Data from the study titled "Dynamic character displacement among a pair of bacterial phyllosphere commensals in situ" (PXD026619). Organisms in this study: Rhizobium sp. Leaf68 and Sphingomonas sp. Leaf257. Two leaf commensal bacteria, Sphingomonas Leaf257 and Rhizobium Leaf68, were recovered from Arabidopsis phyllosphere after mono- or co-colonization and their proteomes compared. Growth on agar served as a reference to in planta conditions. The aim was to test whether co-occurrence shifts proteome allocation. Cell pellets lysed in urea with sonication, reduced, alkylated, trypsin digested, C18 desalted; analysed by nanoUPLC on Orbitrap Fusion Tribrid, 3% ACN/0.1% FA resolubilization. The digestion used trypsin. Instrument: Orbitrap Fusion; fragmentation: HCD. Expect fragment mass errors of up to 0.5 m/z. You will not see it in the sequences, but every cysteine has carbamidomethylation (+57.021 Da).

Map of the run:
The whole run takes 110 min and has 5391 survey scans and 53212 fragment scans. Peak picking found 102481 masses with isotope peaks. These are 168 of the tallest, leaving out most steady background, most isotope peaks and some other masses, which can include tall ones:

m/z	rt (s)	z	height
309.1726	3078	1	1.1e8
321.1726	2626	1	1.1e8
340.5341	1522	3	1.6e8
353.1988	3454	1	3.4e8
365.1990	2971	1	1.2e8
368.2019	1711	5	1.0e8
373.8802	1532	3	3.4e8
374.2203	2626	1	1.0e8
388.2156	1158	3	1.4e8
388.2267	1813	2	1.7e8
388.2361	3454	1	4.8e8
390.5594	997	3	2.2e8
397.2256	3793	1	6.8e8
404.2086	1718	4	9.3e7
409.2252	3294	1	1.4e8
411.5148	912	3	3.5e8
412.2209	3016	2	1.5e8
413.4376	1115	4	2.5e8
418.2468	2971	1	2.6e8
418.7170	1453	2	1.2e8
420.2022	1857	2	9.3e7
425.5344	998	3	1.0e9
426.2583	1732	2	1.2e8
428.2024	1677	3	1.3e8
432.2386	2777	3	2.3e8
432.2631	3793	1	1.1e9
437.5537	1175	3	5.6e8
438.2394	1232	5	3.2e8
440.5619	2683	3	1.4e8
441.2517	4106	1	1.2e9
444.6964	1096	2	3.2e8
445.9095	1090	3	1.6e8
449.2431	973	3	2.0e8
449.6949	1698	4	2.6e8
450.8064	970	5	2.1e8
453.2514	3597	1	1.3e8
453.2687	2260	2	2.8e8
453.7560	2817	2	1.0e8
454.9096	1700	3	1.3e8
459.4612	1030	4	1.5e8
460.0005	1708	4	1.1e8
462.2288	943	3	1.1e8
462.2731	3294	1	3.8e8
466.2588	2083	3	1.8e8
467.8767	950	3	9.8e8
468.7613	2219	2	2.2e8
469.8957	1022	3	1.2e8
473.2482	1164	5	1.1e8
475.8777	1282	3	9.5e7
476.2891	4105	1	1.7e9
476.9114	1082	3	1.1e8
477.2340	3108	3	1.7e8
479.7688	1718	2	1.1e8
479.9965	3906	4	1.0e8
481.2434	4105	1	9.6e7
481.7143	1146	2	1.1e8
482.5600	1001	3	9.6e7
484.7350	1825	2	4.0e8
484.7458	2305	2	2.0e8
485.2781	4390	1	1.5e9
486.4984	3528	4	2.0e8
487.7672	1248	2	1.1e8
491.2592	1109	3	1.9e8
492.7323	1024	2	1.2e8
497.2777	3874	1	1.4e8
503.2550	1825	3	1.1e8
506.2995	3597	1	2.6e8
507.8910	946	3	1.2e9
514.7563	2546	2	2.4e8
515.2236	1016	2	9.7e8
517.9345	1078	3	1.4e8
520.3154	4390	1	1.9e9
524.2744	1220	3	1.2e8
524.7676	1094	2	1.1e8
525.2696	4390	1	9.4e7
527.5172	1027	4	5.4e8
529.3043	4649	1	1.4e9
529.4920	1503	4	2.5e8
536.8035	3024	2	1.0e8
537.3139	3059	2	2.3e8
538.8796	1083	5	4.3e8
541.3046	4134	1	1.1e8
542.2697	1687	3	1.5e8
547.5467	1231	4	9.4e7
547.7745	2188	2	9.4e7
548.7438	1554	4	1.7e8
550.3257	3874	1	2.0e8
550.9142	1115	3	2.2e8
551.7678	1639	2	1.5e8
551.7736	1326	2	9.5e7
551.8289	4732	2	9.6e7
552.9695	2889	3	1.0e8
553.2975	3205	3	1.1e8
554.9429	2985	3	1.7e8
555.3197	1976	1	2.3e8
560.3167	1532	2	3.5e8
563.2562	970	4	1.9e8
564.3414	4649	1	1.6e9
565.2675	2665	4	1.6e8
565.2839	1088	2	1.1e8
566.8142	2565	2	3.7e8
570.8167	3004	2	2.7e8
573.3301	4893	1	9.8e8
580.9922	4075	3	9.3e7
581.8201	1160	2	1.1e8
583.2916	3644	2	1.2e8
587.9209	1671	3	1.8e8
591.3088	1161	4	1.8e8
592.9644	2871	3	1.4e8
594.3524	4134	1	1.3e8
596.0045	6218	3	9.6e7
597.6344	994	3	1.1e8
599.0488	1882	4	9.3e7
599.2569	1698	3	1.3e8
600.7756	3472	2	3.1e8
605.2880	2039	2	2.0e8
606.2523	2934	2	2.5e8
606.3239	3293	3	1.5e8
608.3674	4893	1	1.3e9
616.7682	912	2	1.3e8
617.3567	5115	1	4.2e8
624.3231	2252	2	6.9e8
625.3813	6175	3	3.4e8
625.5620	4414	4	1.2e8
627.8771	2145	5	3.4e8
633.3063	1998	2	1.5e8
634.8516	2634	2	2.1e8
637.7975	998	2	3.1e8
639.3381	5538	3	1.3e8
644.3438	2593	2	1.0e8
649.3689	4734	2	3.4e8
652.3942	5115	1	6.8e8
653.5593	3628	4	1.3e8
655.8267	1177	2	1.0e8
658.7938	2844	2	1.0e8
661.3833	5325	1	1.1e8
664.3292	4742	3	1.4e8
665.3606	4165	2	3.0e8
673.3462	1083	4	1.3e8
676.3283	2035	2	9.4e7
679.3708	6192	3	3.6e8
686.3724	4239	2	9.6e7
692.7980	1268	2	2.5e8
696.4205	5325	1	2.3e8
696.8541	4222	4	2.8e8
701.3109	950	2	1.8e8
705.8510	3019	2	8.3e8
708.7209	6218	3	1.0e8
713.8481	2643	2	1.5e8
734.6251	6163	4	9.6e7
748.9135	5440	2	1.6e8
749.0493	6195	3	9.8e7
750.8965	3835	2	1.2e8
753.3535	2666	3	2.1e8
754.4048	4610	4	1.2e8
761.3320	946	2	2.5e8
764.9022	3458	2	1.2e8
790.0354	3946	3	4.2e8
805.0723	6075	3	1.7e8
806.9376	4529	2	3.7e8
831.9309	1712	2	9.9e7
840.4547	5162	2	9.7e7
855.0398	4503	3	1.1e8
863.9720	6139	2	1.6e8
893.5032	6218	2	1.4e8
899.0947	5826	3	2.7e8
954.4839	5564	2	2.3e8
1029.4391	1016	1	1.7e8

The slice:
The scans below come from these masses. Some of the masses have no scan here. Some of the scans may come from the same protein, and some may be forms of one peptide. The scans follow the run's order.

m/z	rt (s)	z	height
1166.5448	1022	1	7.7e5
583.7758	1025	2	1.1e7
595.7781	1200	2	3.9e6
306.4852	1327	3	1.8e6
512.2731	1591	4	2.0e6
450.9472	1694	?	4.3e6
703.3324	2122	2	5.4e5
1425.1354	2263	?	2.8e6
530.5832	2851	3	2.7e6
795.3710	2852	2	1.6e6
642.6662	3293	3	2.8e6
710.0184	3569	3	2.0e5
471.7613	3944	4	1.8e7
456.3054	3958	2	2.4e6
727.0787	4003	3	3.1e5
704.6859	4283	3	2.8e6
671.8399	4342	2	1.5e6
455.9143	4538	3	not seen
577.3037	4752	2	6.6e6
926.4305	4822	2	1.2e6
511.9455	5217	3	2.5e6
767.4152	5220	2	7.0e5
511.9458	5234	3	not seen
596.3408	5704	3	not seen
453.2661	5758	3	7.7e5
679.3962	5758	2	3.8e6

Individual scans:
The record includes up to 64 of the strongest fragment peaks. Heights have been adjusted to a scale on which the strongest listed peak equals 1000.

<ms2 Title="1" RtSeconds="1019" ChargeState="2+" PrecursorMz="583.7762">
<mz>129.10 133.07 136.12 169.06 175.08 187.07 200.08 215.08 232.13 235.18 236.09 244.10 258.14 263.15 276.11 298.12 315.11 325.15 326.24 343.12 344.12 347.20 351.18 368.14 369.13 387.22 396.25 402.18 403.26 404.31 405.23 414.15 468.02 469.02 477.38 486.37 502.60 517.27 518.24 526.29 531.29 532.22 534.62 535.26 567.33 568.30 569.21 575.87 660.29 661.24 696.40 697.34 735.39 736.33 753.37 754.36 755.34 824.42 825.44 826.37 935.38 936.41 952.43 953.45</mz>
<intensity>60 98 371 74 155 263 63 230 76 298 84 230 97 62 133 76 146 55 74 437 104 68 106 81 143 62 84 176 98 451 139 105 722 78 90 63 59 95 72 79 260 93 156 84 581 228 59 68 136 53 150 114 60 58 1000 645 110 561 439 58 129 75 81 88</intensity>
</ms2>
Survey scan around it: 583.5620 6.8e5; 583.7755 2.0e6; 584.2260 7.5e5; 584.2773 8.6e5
Fragment annotation: 175.08 y1 +R, 276.11 y2 +T, 347.20 y3 +A, 404.31 y4 +G, 567.33 y5 +Y, 696.40 y6 +E, 753.37 y7 +G, 824.42 y8 +A, 952.43 y9 +Q, 215.08 b2 +VD, 343.12 b3 +Q, 414.15 b4 +A, 258.14 y2-18, 387.22 y4-17, 325.15 b3-18, 326.24 b3-17, 396.25 b4-18, 187.07 a2, 315.11 a3, 136.12 immonium Y, 405.23 y4 isotope, 568.30 y5 isotope
Possible peptides:
- VDQAGEYGATR - almost certain, 99%

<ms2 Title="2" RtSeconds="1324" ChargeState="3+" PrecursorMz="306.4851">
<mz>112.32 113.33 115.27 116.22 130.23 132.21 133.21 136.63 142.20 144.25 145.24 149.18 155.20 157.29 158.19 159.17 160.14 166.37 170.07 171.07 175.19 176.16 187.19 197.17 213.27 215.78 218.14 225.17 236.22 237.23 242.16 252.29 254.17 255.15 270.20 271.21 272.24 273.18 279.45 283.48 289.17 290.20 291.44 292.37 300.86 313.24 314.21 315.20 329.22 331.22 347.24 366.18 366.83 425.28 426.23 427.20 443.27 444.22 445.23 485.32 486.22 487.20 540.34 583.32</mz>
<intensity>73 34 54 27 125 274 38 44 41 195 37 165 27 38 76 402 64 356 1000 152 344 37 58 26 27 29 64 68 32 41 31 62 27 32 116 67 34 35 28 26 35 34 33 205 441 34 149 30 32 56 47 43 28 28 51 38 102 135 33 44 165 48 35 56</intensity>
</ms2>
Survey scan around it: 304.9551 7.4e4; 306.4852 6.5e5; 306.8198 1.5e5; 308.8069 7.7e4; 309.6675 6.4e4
Fragment annotation: 175.19 y1 +R, 331.22 y2 +R, 166.37 y2(2+), 314.21 y2-17, 486.22 y4-17, 159.17 immonium W, 487.20 y4-17 isotope
Possible peptides:
- WMPGDRR - highly likely, 90%

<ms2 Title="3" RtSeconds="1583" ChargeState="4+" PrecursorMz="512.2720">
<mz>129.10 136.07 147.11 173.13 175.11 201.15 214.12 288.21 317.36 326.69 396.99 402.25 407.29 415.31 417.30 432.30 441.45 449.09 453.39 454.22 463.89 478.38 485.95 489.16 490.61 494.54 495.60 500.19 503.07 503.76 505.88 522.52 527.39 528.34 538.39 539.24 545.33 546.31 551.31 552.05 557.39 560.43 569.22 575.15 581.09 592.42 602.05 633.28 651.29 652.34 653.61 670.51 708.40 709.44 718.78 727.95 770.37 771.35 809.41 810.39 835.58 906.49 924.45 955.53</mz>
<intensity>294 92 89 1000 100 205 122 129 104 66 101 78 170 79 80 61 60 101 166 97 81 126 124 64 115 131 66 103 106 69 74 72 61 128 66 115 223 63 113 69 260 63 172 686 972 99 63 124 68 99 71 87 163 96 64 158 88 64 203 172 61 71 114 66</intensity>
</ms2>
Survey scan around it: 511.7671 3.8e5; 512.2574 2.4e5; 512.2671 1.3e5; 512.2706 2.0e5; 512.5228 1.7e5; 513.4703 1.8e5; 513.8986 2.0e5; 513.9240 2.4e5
Fragment annotation: no ion series assigned
Possible peptides: unidentified

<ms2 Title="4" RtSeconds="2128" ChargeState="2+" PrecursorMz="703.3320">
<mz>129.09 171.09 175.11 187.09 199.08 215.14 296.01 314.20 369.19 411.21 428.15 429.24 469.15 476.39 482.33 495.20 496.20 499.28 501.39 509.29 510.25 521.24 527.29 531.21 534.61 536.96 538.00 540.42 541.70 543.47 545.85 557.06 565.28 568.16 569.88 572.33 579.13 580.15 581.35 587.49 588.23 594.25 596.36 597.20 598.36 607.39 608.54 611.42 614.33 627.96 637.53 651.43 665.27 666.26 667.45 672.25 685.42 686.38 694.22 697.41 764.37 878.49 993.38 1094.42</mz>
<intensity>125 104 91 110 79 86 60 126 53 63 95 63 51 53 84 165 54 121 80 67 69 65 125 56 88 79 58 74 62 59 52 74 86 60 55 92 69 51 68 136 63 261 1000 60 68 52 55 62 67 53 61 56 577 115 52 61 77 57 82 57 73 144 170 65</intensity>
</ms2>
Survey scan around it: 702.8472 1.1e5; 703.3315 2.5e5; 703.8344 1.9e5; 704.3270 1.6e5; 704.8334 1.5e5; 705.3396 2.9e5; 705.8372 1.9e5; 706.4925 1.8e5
Fragment annotation: 175.11 y1 +R, 495.20 y3 +CC, 594.25 y4 +V, 665.27 y5 +A, 764.37 y6 +V, 878.49 y7 +N, 993.38 y8 +D, 1094.42 y9 +T, 596.36 y10(2+) +P, 215.14 b2 +LT, 587.49 y10-18(2+), 510.25 b5-18, 187.09 a2, 614.33 a6, 694.22 parent-18(2+), 496.20 y3 isotope, 666.26 y5 isotope
Possible peptides:
- LTPTDNVAVCCR - almost certain, 99%

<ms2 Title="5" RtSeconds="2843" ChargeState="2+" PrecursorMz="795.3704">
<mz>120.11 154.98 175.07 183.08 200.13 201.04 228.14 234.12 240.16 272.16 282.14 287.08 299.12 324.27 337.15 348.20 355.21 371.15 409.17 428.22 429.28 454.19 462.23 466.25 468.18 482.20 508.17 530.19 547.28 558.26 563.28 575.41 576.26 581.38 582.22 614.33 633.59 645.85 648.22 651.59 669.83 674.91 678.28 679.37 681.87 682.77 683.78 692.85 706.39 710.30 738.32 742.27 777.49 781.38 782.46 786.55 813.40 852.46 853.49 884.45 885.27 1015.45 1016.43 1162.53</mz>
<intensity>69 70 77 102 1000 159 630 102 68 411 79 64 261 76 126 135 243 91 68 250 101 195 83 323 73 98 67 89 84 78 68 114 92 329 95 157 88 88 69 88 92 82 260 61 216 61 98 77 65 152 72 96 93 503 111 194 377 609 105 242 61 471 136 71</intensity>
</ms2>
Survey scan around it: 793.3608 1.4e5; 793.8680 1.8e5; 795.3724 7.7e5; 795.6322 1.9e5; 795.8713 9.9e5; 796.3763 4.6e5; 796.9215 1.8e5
Fragment annotation: 175.07 y1 +R, 272.16 y2 +P, 409.17 y3 +H, 466.25 y4 +G, 581.38 y5 +D, 710.30 y6 +E, 781.38 y7 +A, 852.46 y8 +A, 1015.45 y9 +Y, 508.17 y9(2+), 1162.53 y10 +F, 681.87 y12(2+) +AE, 228.14 b2 +NI, 299.12 b3 +A, 428.22 b4 +E, 575.41 b5 +F, 738.32 b6 +Y, 563.28 y5-18, 282.14 b3-17, 558.26 b5-17, 200.13 a2, 547.28 a5, 786.55 parent-18(2+), 120.11 immonium F, 429.28 b4 isotope, 582.22 y5 isotope, 782.46 y7 isotope, 853.49 y8 isotope, 1016.43 y9 isotope
Possible peptides:
- NIAEFYAAEDGHPR - almost certain, 99%

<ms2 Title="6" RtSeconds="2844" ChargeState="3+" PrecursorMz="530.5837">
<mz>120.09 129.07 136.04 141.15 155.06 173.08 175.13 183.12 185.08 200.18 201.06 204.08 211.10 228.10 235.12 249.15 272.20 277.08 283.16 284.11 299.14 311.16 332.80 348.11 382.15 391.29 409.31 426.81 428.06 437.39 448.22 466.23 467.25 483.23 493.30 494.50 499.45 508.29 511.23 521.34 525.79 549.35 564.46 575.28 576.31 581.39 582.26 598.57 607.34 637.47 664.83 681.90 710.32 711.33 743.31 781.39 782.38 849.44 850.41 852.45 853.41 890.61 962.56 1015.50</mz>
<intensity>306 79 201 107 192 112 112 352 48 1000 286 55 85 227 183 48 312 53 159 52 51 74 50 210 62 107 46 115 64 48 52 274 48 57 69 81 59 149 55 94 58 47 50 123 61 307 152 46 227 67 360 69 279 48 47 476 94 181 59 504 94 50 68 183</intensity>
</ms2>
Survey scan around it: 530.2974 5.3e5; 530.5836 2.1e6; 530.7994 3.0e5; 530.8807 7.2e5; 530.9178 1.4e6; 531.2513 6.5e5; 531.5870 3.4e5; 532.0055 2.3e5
The same neutral mass as scan 5, in a different charge state and at about the same time. Shared peaks include scan 5's y4, y5, y6, y7, y8, y9, y9(2+) and y12(2+).
Fragment annotation: 175.13 y1 +R, 272.20 y2 +P, 409.31 y3 +H, 466.23 y4 +G, 581.39 y5 +D, 710.32 y6 +E, 781.39 y7 +A, 852.45 y8 +A, 426.81 y8(2+), 1015.50 y9 +Y, 508.29 y9(2+), 681.90 y12(2+) +AEF, 228.10 b2 +NI, 299.14 b3 +A, 575.28 b5 +EF, 448.22 y4-18, 211.10 b2-17, 200.18 a2, 391.29 y7(2+) or y3-18, 120.09 immonium F, 136.04 immonium Y, 467.25 y4 isotope, 576.31 b5 isotope, 582.26 y5 isotope, 711.33 y6 isotope, 782.38 y7 isotope, 853.41 y8 isotope
Possible peptides:
- NIAEFYAAEDGHPR - almost certain, 99%

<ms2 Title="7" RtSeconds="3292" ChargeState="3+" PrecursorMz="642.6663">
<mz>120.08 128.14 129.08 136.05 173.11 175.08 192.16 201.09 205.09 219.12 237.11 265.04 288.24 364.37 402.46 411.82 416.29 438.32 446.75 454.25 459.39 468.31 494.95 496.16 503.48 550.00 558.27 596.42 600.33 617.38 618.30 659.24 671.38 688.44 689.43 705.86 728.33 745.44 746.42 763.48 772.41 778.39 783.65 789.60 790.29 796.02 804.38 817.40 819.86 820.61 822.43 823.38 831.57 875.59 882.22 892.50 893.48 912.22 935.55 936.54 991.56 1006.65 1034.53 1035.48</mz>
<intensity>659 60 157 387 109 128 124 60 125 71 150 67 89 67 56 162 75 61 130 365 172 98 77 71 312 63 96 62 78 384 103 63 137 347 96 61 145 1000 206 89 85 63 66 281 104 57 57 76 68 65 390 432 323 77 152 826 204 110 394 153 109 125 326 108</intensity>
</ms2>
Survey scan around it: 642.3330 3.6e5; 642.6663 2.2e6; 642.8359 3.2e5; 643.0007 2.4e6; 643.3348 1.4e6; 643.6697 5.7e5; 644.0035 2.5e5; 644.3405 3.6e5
Fragment annotation: 175.08 y1 +R, 288.24 y2 +L, 416.29 y3 +Q, 617.38 y5 +NS, 688.44 y6 +A, 745.44 y7 +G, 892.50 y8 +F, 446.75 y8(2+), 882.22 y16(2+), 1034.53 b9, 819.86 b15(2+), 600.33 y5-17, 671.38 y6-17, 728.33 y7-17, 790.29 b7-18, 503.48 y9(2+) or y4, 120.08 immonium F, 136.05 immonium Y, 618.30 y5 isotope, 689.43 y6 isotope, 746.42 y7 isotope, 893.48 y8 isotope, 1035.48 b9 isotope
Possible peptides:
- YSATRNDLIFGANSQLR - almost certain, 99%

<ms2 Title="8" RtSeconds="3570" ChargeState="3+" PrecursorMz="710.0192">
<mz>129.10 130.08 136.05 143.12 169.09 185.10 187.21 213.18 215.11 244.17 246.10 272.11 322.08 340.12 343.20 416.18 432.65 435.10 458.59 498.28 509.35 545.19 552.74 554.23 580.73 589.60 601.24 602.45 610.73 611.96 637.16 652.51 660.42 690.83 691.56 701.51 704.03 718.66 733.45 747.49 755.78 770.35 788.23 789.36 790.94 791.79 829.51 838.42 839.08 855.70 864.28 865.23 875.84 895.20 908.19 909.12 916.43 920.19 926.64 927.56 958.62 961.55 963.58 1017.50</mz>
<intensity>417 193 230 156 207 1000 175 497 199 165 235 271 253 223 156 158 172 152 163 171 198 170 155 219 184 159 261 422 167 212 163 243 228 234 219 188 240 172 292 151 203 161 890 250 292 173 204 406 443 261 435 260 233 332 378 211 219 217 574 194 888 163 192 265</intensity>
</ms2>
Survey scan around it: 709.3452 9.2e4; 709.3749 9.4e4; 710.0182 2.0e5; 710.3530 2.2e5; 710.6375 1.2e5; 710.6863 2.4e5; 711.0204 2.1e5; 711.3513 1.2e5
Fragment annotation: 416.18 y4, 545.19 y5 +E, 660.42 y6 +D, 788.23 y7 +Q, 916.43 y8 +K, 1017.50 y9 +T, 509.35 y9(2+), 340.12 y9(3+), 602.45 y10(2+) +W, 435.10 y11(3+) +V, 733.45 y12(2+) +Y, 790.94 y13(2+) +D, 864.28 y14(2+) +M[Oxidation], 908.19 y15(2+) +S, 958.62 y16(2+) +T, 213.18 b2 +VL, 770.35 y7-18, 185.10 a2, 704.03 parent-18(3+), 136.05 immonium Y, 789.36 y7 isotope
Possible peptides:
- VLTSM[Oxidation]DYVWTKQDEAGLR - almost certain, 99%

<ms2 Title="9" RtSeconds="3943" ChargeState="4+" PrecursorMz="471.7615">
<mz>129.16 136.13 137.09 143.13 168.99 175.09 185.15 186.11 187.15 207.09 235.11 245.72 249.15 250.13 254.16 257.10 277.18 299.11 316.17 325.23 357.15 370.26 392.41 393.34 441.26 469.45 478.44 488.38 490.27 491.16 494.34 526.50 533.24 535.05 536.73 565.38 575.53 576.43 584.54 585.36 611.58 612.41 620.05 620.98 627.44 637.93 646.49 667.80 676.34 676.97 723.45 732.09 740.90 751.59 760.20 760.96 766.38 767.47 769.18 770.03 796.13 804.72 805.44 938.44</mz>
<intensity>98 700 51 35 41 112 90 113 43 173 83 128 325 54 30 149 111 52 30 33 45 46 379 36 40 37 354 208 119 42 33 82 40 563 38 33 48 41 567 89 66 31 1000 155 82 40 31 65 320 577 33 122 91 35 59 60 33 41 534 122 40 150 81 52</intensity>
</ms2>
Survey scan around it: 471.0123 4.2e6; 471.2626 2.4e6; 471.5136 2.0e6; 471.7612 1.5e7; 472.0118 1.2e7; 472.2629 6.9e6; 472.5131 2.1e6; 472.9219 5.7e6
Fragment annotation: 175.09 y1 +R, 490.27 y4 +PFA, 245.72 y4(2+), 627.44 y5 +H, 392.41 y6(2+) +R, 478.44 y8(2+) +GD, 535.05 y9(2+) +L, 584.54 y10(2+) +V, 620.05 y11(2+) +A, 676.34 y12(2+) +L, 740.90 y13(2+) +Q, 769.18 y14(2+) +G, 804.72 y15(2+) +A, 277.18 b2 +IY, 533.24 b5 +AGQ, 646.49 b6 +L, 766.38 y6-17, 249.15 a2, 136.13 immonium Y, 491.16 y4 isotope
Possible peptides:
- IYAGQLAVLGDRHPFAR - almost certain, 99%

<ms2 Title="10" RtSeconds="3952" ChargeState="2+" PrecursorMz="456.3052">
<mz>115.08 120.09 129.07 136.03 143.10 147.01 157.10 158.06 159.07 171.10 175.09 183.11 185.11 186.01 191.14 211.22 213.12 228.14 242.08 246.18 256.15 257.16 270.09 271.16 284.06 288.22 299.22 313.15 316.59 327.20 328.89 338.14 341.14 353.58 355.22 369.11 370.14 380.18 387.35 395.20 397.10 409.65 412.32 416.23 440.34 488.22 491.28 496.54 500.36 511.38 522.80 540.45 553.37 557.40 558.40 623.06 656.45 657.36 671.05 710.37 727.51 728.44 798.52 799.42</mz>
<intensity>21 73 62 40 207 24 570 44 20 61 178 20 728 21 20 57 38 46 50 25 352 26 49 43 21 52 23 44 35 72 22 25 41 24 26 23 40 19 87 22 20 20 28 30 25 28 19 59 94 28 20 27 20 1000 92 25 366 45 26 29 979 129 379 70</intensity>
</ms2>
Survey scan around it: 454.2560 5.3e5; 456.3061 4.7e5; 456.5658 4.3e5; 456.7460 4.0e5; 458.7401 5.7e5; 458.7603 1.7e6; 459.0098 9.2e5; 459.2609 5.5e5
Fragment annotation: 175.09 y1 +R, 288.22 y2 +I, 656.45 y6, 727.51 y7 +A, 185.11 b2 +AI, 256.15 b3 +A, 440.34 b5 +LA, 553.37 b6 +L, 157.10 a2, 228.14 a3, 657.36 y6 isotope, 728.44 y7 isotope
Possible peptides:
- AIALALAIR - highly likely, 90%

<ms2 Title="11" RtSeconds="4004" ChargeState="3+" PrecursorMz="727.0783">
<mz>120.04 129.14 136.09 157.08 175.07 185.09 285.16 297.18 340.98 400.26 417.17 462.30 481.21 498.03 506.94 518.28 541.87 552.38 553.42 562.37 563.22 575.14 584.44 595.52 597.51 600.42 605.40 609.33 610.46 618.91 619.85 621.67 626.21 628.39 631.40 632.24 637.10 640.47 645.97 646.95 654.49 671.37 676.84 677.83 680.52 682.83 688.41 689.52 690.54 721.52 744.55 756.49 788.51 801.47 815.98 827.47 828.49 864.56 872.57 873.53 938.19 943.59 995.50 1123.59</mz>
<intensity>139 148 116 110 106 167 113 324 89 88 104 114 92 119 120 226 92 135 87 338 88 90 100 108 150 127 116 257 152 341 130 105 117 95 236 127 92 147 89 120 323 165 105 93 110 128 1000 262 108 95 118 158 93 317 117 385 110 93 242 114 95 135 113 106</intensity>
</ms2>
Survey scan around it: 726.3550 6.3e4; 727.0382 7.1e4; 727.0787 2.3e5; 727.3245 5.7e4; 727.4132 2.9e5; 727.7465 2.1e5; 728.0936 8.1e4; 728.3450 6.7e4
Fragment annotation: 175.07 y1 +R, 417.17 y3 +NQ, 518.28 y4 +T, 631.40 y5 +I, 688.41 y6 +G, 801.47 y7 +I, 872.57 y8 +A, 943.59 y9 +A, 628.39 y12(2+) +AQI, 676.84 y13(2+) +P, 600.42 b6, 756.49 b8 +GV, 827.47 b9 +A, 995.50 b11 +PA, 1123.59 b12 +Q, 562.37 b12(2+), 618.91 b13(2+) +I, 654.49 b14(2+) +A, 285.16 y2-18, 400.26 y3-17, 671.37 y6-17, 157.08 b3(2+) or y1-18, 632.24 y5 isotope, 689.52 y6 isotope, 828.49 b9 isotope, 873.53 y8 isotope
Possible peptides:
- KAIAESGVAPAQIAAIGITNQR - almost certain, 99%

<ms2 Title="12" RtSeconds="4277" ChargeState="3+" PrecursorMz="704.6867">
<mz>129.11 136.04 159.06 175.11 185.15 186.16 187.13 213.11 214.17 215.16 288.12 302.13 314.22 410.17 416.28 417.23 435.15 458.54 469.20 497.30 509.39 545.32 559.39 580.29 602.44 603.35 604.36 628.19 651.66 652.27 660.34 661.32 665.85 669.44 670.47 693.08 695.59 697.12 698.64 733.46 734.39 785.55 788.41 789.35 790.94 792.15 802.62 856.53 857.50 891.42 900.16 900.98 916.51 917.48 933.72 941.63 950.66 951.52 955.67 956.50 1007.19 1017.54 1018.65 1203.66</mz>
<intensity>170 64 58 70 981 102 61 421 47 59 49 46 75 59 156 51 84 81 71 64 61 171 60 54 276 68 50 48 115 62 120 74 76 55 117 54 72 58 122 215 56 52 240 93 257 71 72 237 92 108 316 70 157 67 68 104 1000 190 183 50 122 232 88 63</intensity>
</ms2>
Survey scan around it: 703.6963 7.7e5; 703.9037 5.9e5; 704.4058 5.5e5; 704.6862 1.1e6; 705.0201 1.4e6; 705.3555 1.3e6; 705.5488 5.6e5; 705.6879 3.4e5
Compared with scan 8, this peptide measures about 16.00 Da lighter. Shared peaks include scan 8's y7, y8, y9, y9(2+), y10(2+), y11(3+), y12(2+) and y13(2+). Shifted by that mass, divided by the ion's charge: that scan's y14(2+) to 856.53, y15(2+) to 900.16, y16(2+) to 950.66.
Fragment annotation: 175.11 y1 +R, 288.12 y2 +L, 416.28 y4 +AG, 545.32 y5 +E, 660.34 y6 +D, 788.41 y7 +Q, 916.51 y8 +K, 1017.54 y9 +T, 509.39 y9(2+), 1203.66 y10 +W, 602.44 y10(2+), 651.66 y11(2+) +V, 435.15 y11(3+), 733.46 y12(2+) +Y, 790.94 y13(2+) +D, 856.53 y14(2+) +M, 900.16 y15(2+) +S, 950.66 y16(2+) +T, 1007.19 y17(2+) +L, 213.11 b2 +VL, 314.22 b3 +T, 941.63 y16-18(2+), 185.15 a2, 698.64 parent-18(3+), 136.04 immonium Y, 159.06 immonium W, 417.23 y4 isotope, 789.35 y7 isotope, 917.48 y8 isotope, 1018.65 y9 isotope
Possible peptides:
- VLTSMDYVWTKQDEAGLR - almost certain, 99%

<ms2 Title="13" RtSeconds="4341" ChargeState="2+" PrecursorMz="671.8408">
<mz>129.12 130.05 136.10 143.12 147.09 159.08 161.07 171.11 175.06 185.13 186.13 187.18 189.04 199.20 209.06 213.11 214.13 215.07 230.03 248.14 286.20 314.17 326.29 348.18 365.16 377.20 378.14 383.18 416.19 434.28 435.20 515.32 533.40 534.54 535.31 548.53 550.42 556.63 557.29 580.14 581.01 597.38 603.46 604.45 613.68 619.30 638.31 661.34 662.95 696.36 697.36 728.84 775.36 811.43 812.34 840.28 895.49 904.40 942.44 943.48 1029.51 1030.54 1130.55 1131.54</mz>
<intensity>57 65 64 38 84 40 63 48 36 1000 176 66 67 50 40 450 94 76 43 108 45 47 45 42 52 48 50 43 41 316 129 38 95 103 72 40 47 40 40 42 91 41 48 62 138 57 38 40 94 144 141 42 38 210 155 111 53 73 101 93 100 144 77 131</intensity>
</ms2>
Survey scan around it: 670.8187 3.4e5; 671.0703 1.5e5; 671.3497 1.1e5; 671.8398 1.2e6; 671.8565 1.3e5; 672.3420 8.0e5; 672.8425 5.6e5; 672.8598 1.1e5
Against scan 12, this peptide measures about 769.37 Da lighter. Shared peaks include that scan's b2 and b3. Shifted by that mass: that scan's y8 to 147.09 (y1 here), y9 to 248.14 (y2 here), y10 to 434.28 (y3 here).
Fragment annotation: 147.09 y1 +K, 248.14 y2 +T, 434.28 y3 +W, 533.40 y4 +V, 696.36 y5 +Y, 811.43 y6 +D, 942.44 y7 +M, 1029.51 y8 +S, 1130.55 y9 +T, 213.11 b2 +VL, 314.17 b3 +T, 129.12 y1-18, 130.05 y1-17, 416.19 y3-18, 383.18 b4-18, 185.13 a2, 286.20 a3, 619.30 a6, 662.95 parent-18(2+), 136.10 immonium Y, 159.08 immonium W, 435.20 y3 isotope
Possible peptides:
- VLTSMDYVWTK - almost certain, 99%

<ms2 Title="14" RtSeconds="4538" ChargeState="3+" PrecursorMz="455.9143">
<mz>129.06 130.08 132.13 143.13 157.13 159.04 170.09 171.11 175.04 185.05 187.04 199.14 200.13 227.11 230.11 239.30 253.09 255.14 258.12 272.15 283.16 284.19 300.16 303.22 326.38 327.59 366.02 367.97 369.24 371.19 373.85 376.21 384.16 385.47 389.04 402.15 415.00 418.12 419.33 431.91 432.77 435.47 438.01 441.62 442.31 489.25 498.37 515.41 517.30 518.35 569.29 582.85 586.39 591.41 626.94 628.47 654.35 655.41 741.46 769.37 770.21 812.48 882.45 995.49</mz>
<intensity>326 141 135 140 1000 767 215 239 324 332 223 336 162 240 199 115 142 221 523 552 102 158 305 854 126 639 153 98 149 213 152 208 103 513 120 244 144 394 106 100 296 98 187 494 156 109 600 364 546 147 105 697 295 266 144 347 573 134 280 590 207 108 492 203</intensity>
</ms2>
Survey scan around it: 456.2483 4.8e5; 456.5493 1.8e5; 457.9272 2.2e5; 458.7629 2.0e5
Fragment annotation: 175.04 y1 +R, 303.22 y3 +GA, 418.12 y4 +D, 517.30 y5 +V, 654.35 y6 +H, 327.59 y6(2+), 769.37 y7 +D, 385.47 y7(2+), 882.45 y8 +L, 441.62 y8(2+), 995.49 y9 +L, 498.37 y9(2+), 591.41 y10(2+) +W, 626.94 y11(2+) +A, 185.05 b2 +LA, 371.19 b3 +W, 376.21 y7-18(2+), 432.77 y8-18(2+), 157.13 a2 or y1-18, 159.04 immonium W, 518.35 y5 isotope, 655.41 y6 isotope, 770.21 y7 isotope
Possible peptides:
- LAWLLDHVDGAR - almost certain, 99%

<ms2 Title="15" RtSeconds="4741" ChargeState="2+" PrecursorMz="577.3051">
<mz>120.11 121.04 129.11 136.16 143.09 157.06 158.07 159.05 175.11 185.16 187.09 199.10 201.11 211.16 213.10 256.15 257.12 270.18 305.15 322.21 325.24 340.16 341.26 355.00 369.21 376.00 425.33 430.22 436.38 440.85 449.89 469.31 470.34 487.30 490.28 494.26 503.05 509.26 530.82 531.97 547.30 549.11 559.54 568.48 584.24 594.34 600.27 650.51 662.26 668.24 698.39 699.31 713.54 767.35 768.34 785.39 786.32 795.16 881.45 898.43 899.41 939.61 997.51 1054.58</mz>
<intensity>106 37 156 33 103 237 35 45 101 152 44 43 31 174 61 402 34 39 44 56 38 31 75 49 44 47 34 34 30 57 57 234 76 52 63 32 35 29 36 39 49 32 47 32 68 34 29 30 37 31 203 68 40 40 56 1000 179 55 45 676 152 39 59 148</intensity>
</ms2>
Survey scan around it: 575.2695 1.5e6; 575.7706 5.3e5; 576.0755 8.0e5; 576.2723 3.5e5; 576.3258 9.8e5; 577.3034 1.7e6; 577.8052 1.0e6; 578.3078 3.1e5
Fragment annotation: 175.11 y1 +R, 322.21 y2 +F, 469.31 y3 +F, 584.24 y4 +D, 698.39 y5 +N, 785.39 y6 +S, 898.43 y7 +L, 997.51 y8 +V, 1054.58 y9 +G, 157.06 b2 +VG, 256.15 b3 +V, 369.21 b4 +L, 305.15 y2-17, 767.35 y6-18, 768.34 y6-17, 881.45 y7-17, 668.24 b7-17, 129.11 a2, 341.26 a4, 120.11 immonium F, 470.34 y3 isotope, 699.31 y5 isotope, 786.32 y6 isotope, 899.41 y7 isotope
Possible peptides:
- VGVLSNDFFR - almost certain, 99%

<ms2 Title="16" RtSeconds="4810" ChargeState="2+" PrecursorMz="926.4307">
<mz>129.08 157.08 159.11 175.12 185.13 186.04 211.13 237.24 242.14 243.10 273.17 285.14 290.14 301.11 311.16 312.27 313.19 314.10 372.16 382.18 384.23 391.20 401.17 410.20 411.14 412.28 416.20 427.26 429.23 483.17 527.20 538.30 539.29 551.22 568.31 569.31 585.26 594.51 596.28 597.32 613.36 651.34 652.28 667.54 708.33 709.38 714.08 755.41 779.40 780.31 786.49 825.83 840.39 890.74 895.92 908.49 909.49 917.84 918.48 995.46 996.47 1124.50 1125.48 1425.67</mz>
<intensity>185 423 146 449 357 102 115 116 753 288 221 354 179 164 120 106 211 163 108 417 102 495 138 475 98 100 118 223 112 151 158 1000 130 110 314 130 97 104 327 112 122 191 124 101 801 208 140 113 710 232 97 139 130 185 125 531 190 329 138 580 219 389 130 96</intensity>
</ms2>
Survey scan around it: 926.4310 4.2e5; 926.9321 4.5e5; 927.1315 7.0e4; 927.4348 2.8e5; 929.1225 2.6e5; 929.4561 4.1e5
Fragment annotation: 175.12 y1 +R, 290.14 y2 +D, 391.20 y3 +T, 538.30 y4 +F, 651.34 y5 +L, 708.33 y6 +G, 779.40 y7 +A, 908.49 y8 +E, 995.46 y9 +S, 1124.50 y10 +E, 1425.67 y12 +WD, 185.13 b2 +AL, 242.14 b3 +G, 313.19 b4 +A, 427.26 b5 +N, 613.36 b6 +W, 273.17 y2-17, 410.20 b5-17, 596.28 b6-17, 840.39 b8-17, 157.08 a2, 285.14 a4, 585.26 a6, 917.84 parent-18(2+), 159.11 immonium W, 411.14 b5-17 isotope, 539.29 y4 isotope, 597.32 b6-17 isotope, 709.38 y6 isotope, 780.31 y7 isotope, 909.49 y8 isotope, 996.47 y9 isotope, 1125.48 y10 isotope
Possible peptides:
- ALGANWDESEAGLFTDR - almost certain, 99%

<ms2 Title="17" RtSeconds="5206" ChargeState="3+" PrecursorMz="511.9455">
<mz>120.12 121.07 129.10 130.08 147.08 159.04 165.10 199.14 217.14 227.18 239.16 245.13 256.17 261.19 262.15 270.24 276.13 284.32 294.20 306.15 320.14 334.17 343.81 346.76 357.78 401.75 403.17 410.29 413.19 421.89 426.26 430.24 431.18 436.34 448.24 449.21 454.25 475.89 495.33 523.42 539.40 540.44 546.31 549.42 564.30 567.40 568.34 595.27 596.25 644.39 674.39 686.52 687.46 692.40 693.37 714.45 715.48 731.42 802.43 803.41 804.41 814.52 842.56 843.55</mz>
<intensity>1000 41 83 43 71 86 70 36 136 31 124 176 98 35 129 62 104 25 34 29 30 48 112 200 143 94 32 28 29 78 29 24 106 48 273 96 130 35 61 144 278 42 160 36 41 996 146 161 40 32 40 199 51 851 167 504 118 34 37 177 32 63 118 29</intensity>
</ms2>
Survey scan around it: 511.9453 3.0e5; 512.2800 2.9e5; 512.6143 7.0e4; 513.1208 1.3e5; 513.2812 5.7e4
Fragment annotation: 147.08 y1 +K, 262.15 y2 +D, 448.24 y3 +W, 595.27 y4 +F, 692.40 y5 +P, 346.76 y5(2+), 256.17 b2 +VR, 454.25 b4 +PT, 567.40 b5 +L, 284.32 b5(2+), 714.45 b6 +F, 357.78 b6(2+), 842.56 b7 +Q, 421.89 b7(2+), 245.13 y2-17, 430.24 y3-18, 431.18 y3-17, 674.39 y5-18, 802.43 y6-18, 803.41 y6-17, 401.75 y6-18(2+), 239.16 b2-17, 436.34 b4-18, 549.42 b5-18, 426.26 a4, 539.40 a5, 120.12 immonium F, 159.04 immonium W, 449.21 y3 isotope, 568.34 b5 isotope, 596.25 y4 isotope, 693.37 y5 isotope, 715.48 b6 isotope, 804.41 y6-17 isotope, 843.55 b7 isotope
Possible peptides:
- VRPTLFQPFWDK - almost certain, 99%

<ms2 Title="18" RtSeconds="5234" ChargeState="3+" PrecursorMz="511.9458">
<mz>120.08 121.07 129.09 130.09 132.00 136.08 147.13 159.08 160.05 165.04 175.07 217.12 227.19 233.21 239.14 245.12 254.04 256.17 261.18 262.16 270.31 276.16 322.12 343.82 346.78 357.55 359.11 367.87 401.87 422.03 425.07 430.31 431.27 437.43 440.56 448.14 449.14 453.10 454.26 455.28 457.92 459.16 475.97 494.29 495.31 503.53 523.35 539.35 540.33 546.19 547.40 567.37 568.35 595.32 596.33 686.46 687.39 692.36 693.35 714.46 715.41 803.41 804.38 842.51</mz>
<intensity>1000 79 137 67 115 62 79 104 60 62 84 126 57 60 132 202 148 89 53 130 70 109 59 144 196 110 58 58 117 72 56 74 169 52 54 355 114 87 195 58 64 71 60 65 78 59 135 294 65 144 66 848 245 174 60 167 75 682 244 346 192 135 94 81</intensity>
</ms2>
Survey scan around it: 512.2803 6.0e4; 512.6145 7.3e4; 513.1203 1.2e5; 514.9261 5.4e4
The same precursor as scan 17 and at about the same time. Shared peaks include scan 17's b6, b7, y1, y2, y3, y4, y5 and y5(2+).
Fragment annotation: 147.13 y1 +K, 262.16 y2 +D, 448.14 y3 +W, 595.32 y4 +F, 692.36 y5 +P, 346.78 y5(2+), 256.17 b2 +VR, 454.26 b4 +PT, 567.37 b5 +L, 714.46 b6 +F, 842.51 b7 +Q, 245.12 y2-17, 430.31 y3-18, 803.41 y6-17, 401.87 y6-18(2+), 239.14 b2-17, 539.35 a5, 129.09 y1-18 or b2(2+), 120.08 immonium F, 159.08 immonium W, 449.14 y3 isotope, 455.28 b4 isotope, 568.35 b5 isotope, 596.33 y4 isotope, 693.35 y5 isotope, 715.41 b6 isotope
Possible peptides:
- VRPTLFQPFWDK - almost certain, 99%

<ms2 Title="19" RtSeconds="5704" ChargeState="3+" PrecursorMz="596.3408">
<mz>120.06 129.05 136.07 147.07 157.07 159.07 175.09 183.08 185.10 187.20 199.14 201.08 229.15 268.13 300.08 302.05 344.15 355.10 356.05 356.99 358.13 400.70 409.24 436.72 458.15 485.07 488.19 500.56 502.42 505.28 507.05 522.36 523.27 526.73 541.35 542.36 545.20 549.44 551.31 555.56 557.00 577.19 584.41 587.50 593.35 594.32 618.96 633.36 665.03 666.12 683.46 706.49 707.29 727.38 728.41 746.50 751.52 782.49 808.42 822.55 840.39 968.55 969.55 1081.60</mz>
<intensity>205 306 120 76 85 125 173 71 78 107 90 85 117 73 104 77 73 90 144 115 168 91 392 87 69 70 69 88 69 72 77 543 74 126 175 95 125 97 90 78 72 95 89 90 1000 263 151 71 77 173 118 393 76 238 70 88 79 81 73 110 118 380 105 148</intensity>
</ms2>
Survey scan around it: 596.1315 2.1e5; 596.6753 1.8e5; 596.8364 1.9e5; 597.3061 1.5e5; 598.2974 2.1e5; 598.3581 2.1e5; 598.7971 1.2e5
Fragment annotation: 175.09 y1 +R, 409.24 y3 +YA, 522.36 y4 +L, 593.35 y5 +A, 706.49 y6 +L, 782.49 b8, 968.55 b10 +AD, 485.07 b10(2+), 1081.60 b11 +L, 541.35 b11(2+), 633.36 b13(2+) +LA, 157.07 y1-18, 229.15 y2-17, 505.28 y4-17, 587.50 y11-18(2+), 136.07 immonium Y, 523.27 y4 isotope, 594.32 y5 isotope, 707.29 y6 isotope, 969.55 b10 isotope
Possible peptides:
- KLPGLSADADLLALYAR - highly likely, 90%

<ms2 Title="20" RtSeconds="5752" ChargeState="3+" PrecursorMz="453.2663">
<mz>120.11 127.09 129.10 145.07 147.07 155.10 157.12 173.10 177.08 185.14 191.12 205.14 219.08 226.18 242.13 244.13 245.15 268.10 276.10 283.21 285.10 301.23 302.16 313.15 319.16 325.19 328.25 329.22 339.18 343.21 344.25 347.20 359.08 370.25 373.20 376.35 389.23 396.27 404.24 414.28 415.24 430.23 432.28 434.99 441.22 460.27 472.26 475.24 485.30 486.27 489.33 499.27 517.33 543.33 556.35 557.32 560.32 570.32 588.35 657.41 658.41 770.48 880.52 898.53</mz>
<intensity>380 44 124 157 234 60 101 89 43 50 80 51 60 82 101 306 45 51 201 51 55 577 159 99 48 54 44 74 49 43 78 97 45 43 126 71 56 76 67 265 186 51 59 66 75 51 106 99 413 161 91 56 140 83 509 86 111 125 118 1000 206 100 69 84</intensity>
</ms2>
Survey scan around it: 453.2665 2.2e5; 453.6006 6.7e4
Fragment annotation: 147.07 y1 +K, 244.13 y2 +P, 301.23 y3 +G, 414.28 y4 +I, 485.30 y5 +A, 556.35 y6 +A, 657.41 y7 +T, 770.48 y8 +I, 898.53 y10 +GA, 129.10 b2 +AG, 276.10 b3 +F, 347.20 b4 +A, 460.27 b5 +L, 517.33 b6 +G, 588.35 b7 +A, 226.18 y2-18, 283.21 y3-18, 396.27 y4-18, 880.52 y10-18, 499.27 b6-18, 570.32 b7-18, 319.16 a4, 432.28 a5, 489.33 a6, 120.11 immonium F, 486.27 y5 isotope, 557.32 y6 isotope, 658.41 y7 isotope
Possible peptides:
- AGFALGAITAAIGPK - almost certain, 99%

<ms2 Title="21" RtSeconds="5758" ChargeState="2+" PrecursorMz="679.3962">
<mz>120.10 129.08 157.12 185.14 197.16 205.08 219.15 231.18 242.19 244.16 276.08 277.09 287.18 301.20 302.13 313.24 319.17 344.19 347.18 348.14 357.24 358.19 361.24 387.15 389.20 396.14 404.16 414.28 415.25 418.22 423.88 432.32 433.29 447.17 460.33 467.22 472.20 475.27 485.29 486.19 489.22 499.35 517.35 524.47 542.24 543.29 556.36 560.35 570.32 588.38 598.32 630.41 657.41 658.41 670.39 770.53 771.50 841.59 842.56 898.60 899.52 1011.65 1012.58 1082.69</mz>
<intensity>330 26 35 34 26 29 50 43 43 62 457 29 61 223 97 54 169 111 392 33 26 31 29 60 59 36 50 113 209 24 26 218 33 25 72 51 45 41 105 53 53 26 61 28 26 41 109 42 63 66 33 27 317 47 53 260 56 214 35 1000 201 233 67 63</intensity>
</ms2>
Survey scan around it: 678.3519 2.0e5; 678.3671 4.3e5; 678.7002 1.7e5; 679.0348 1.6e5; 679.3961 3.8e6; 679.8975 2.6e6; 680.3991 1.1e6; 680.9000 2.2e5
The same neutral mass as scan 20, in a different charge state and at about the same time. Shared peaks include scan 20's y2, y3, y4, y5, y6, y7, y8 and y10.
Fragment annotation: 244.16 y2 +PK, 301.20 y3 +G, 414.28 y4 +I, 485.29 y5 +A, 556.36 y6 +A, 657.41 y7 +T, 770.53 y8 +I, 841.59 y9 +A, 898.60 y10 +G, 1011.65 y11 +L, 1082.69 y12 +A, 276.08 b3 +AGF, 347.18 b4 +A, 460.33 b5 +L, 517.35 b6 +G, 588.38 b7 +A, 467.22 y5-18, 499.35 b6-18, 570.32 b7-18, 319.17 a4, 432.32 a5, 489.22 a6, 560.35 a7, 670.39 parent-18(2+), 120.10 immonium F, 658.41 y7 isotope, 771.50 y8 isotope, 842.56 y9 isotope, 899.52 y10 isotope, 1012.58 y11 isotope
Possible peptides:
- AGFALGAITAAIGPK - almost certain, 99%

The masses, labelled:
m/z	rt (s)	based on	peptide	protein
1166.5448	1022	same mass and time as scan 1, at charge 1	VDQAGEYGATR	coq7
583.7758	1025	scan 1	VDQAGEYGATR	coq7
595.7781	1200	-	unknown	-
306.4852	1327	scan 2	WMPGDRR	coq7
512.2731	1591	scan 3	unknown	-
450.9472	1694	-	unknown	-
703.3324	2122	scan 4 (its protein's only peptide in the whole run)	LTPTDNVAVCCR	Altronate hydrolase (A0A147I656) (rests on one peptide)
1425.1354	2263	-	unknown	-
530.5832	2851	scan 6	NIAEFYAAEDGHPR	katG
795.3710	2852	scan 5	NIAEFYAAEDGHPR	katG
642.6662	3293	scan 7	YSATRNDLIFGANSQLR	katG
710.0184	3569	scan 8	VLTSM[Oxidation]DYVWTKQDEAGLR	katG
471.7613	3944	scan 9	IYAGQLAVLGDRHPFAR	coq7
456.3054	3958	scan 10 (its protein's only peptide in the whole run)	AIALALAIR	Uncharacterized protein (A0A6N9ZI77) (rests on one peptide)
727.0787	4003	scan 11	KAIAESGVAPAQIAAIGITNQR	glpK
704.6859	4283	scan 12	VLTSMDYVWTKQDEAGLR	katG
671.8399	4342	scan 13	VLTSMDYVWTK	katG
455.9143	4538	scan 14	LAWLLDHVDGAR	glpK
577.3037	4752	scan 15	VGVLSNDFFR	katG
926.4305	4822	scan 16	ALGANWDESEAGLFTDR	katG
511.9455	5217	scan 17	VRPTLFQPFWDK	coq7
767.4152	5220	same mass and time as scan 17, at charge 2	VRPTLFQPFWDK	coq7
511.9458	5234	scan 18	VRPTLFQPFWDK	coq7
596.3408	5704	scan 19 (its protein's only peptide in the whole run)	KLPGLSADADLLALYAR	Sialate O-acetylesterase domain-containing protein (A0A147J7P9) (rests on one peptide)
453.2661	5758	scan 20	AGFALGAITAAIGPK	coq7
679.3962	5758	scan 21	AGFALGAITAAIGPK	coq7

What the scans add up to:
- Scans 1, 2, 9, 17, 18, 20 and 21: 5 peptides of 3-demethoxyubiquinol 3-hydroxylase (coq7, A0ABU5LLV1, Sphingomonas sanguinis). These scans cover residues 6-12, 21-48 and 73-99 of its 180 residues.
- Scans 5, 6, 7, 8, 12, 13, 15 and 16: 6 peptides of Catalase-peroxidase (katG, A0ABU5LR48, Sphingomonas sanguinis). These scans cover residues 648-692 and 705-735 of its 753 residues.
- Scans 11 and 14: 2 peptides of Glycerol kinase (glpK, A0ABU5LVN3, Sphingomonas sanguinis). These scans cover residues 61-82 and 140-151 of its 497 residues.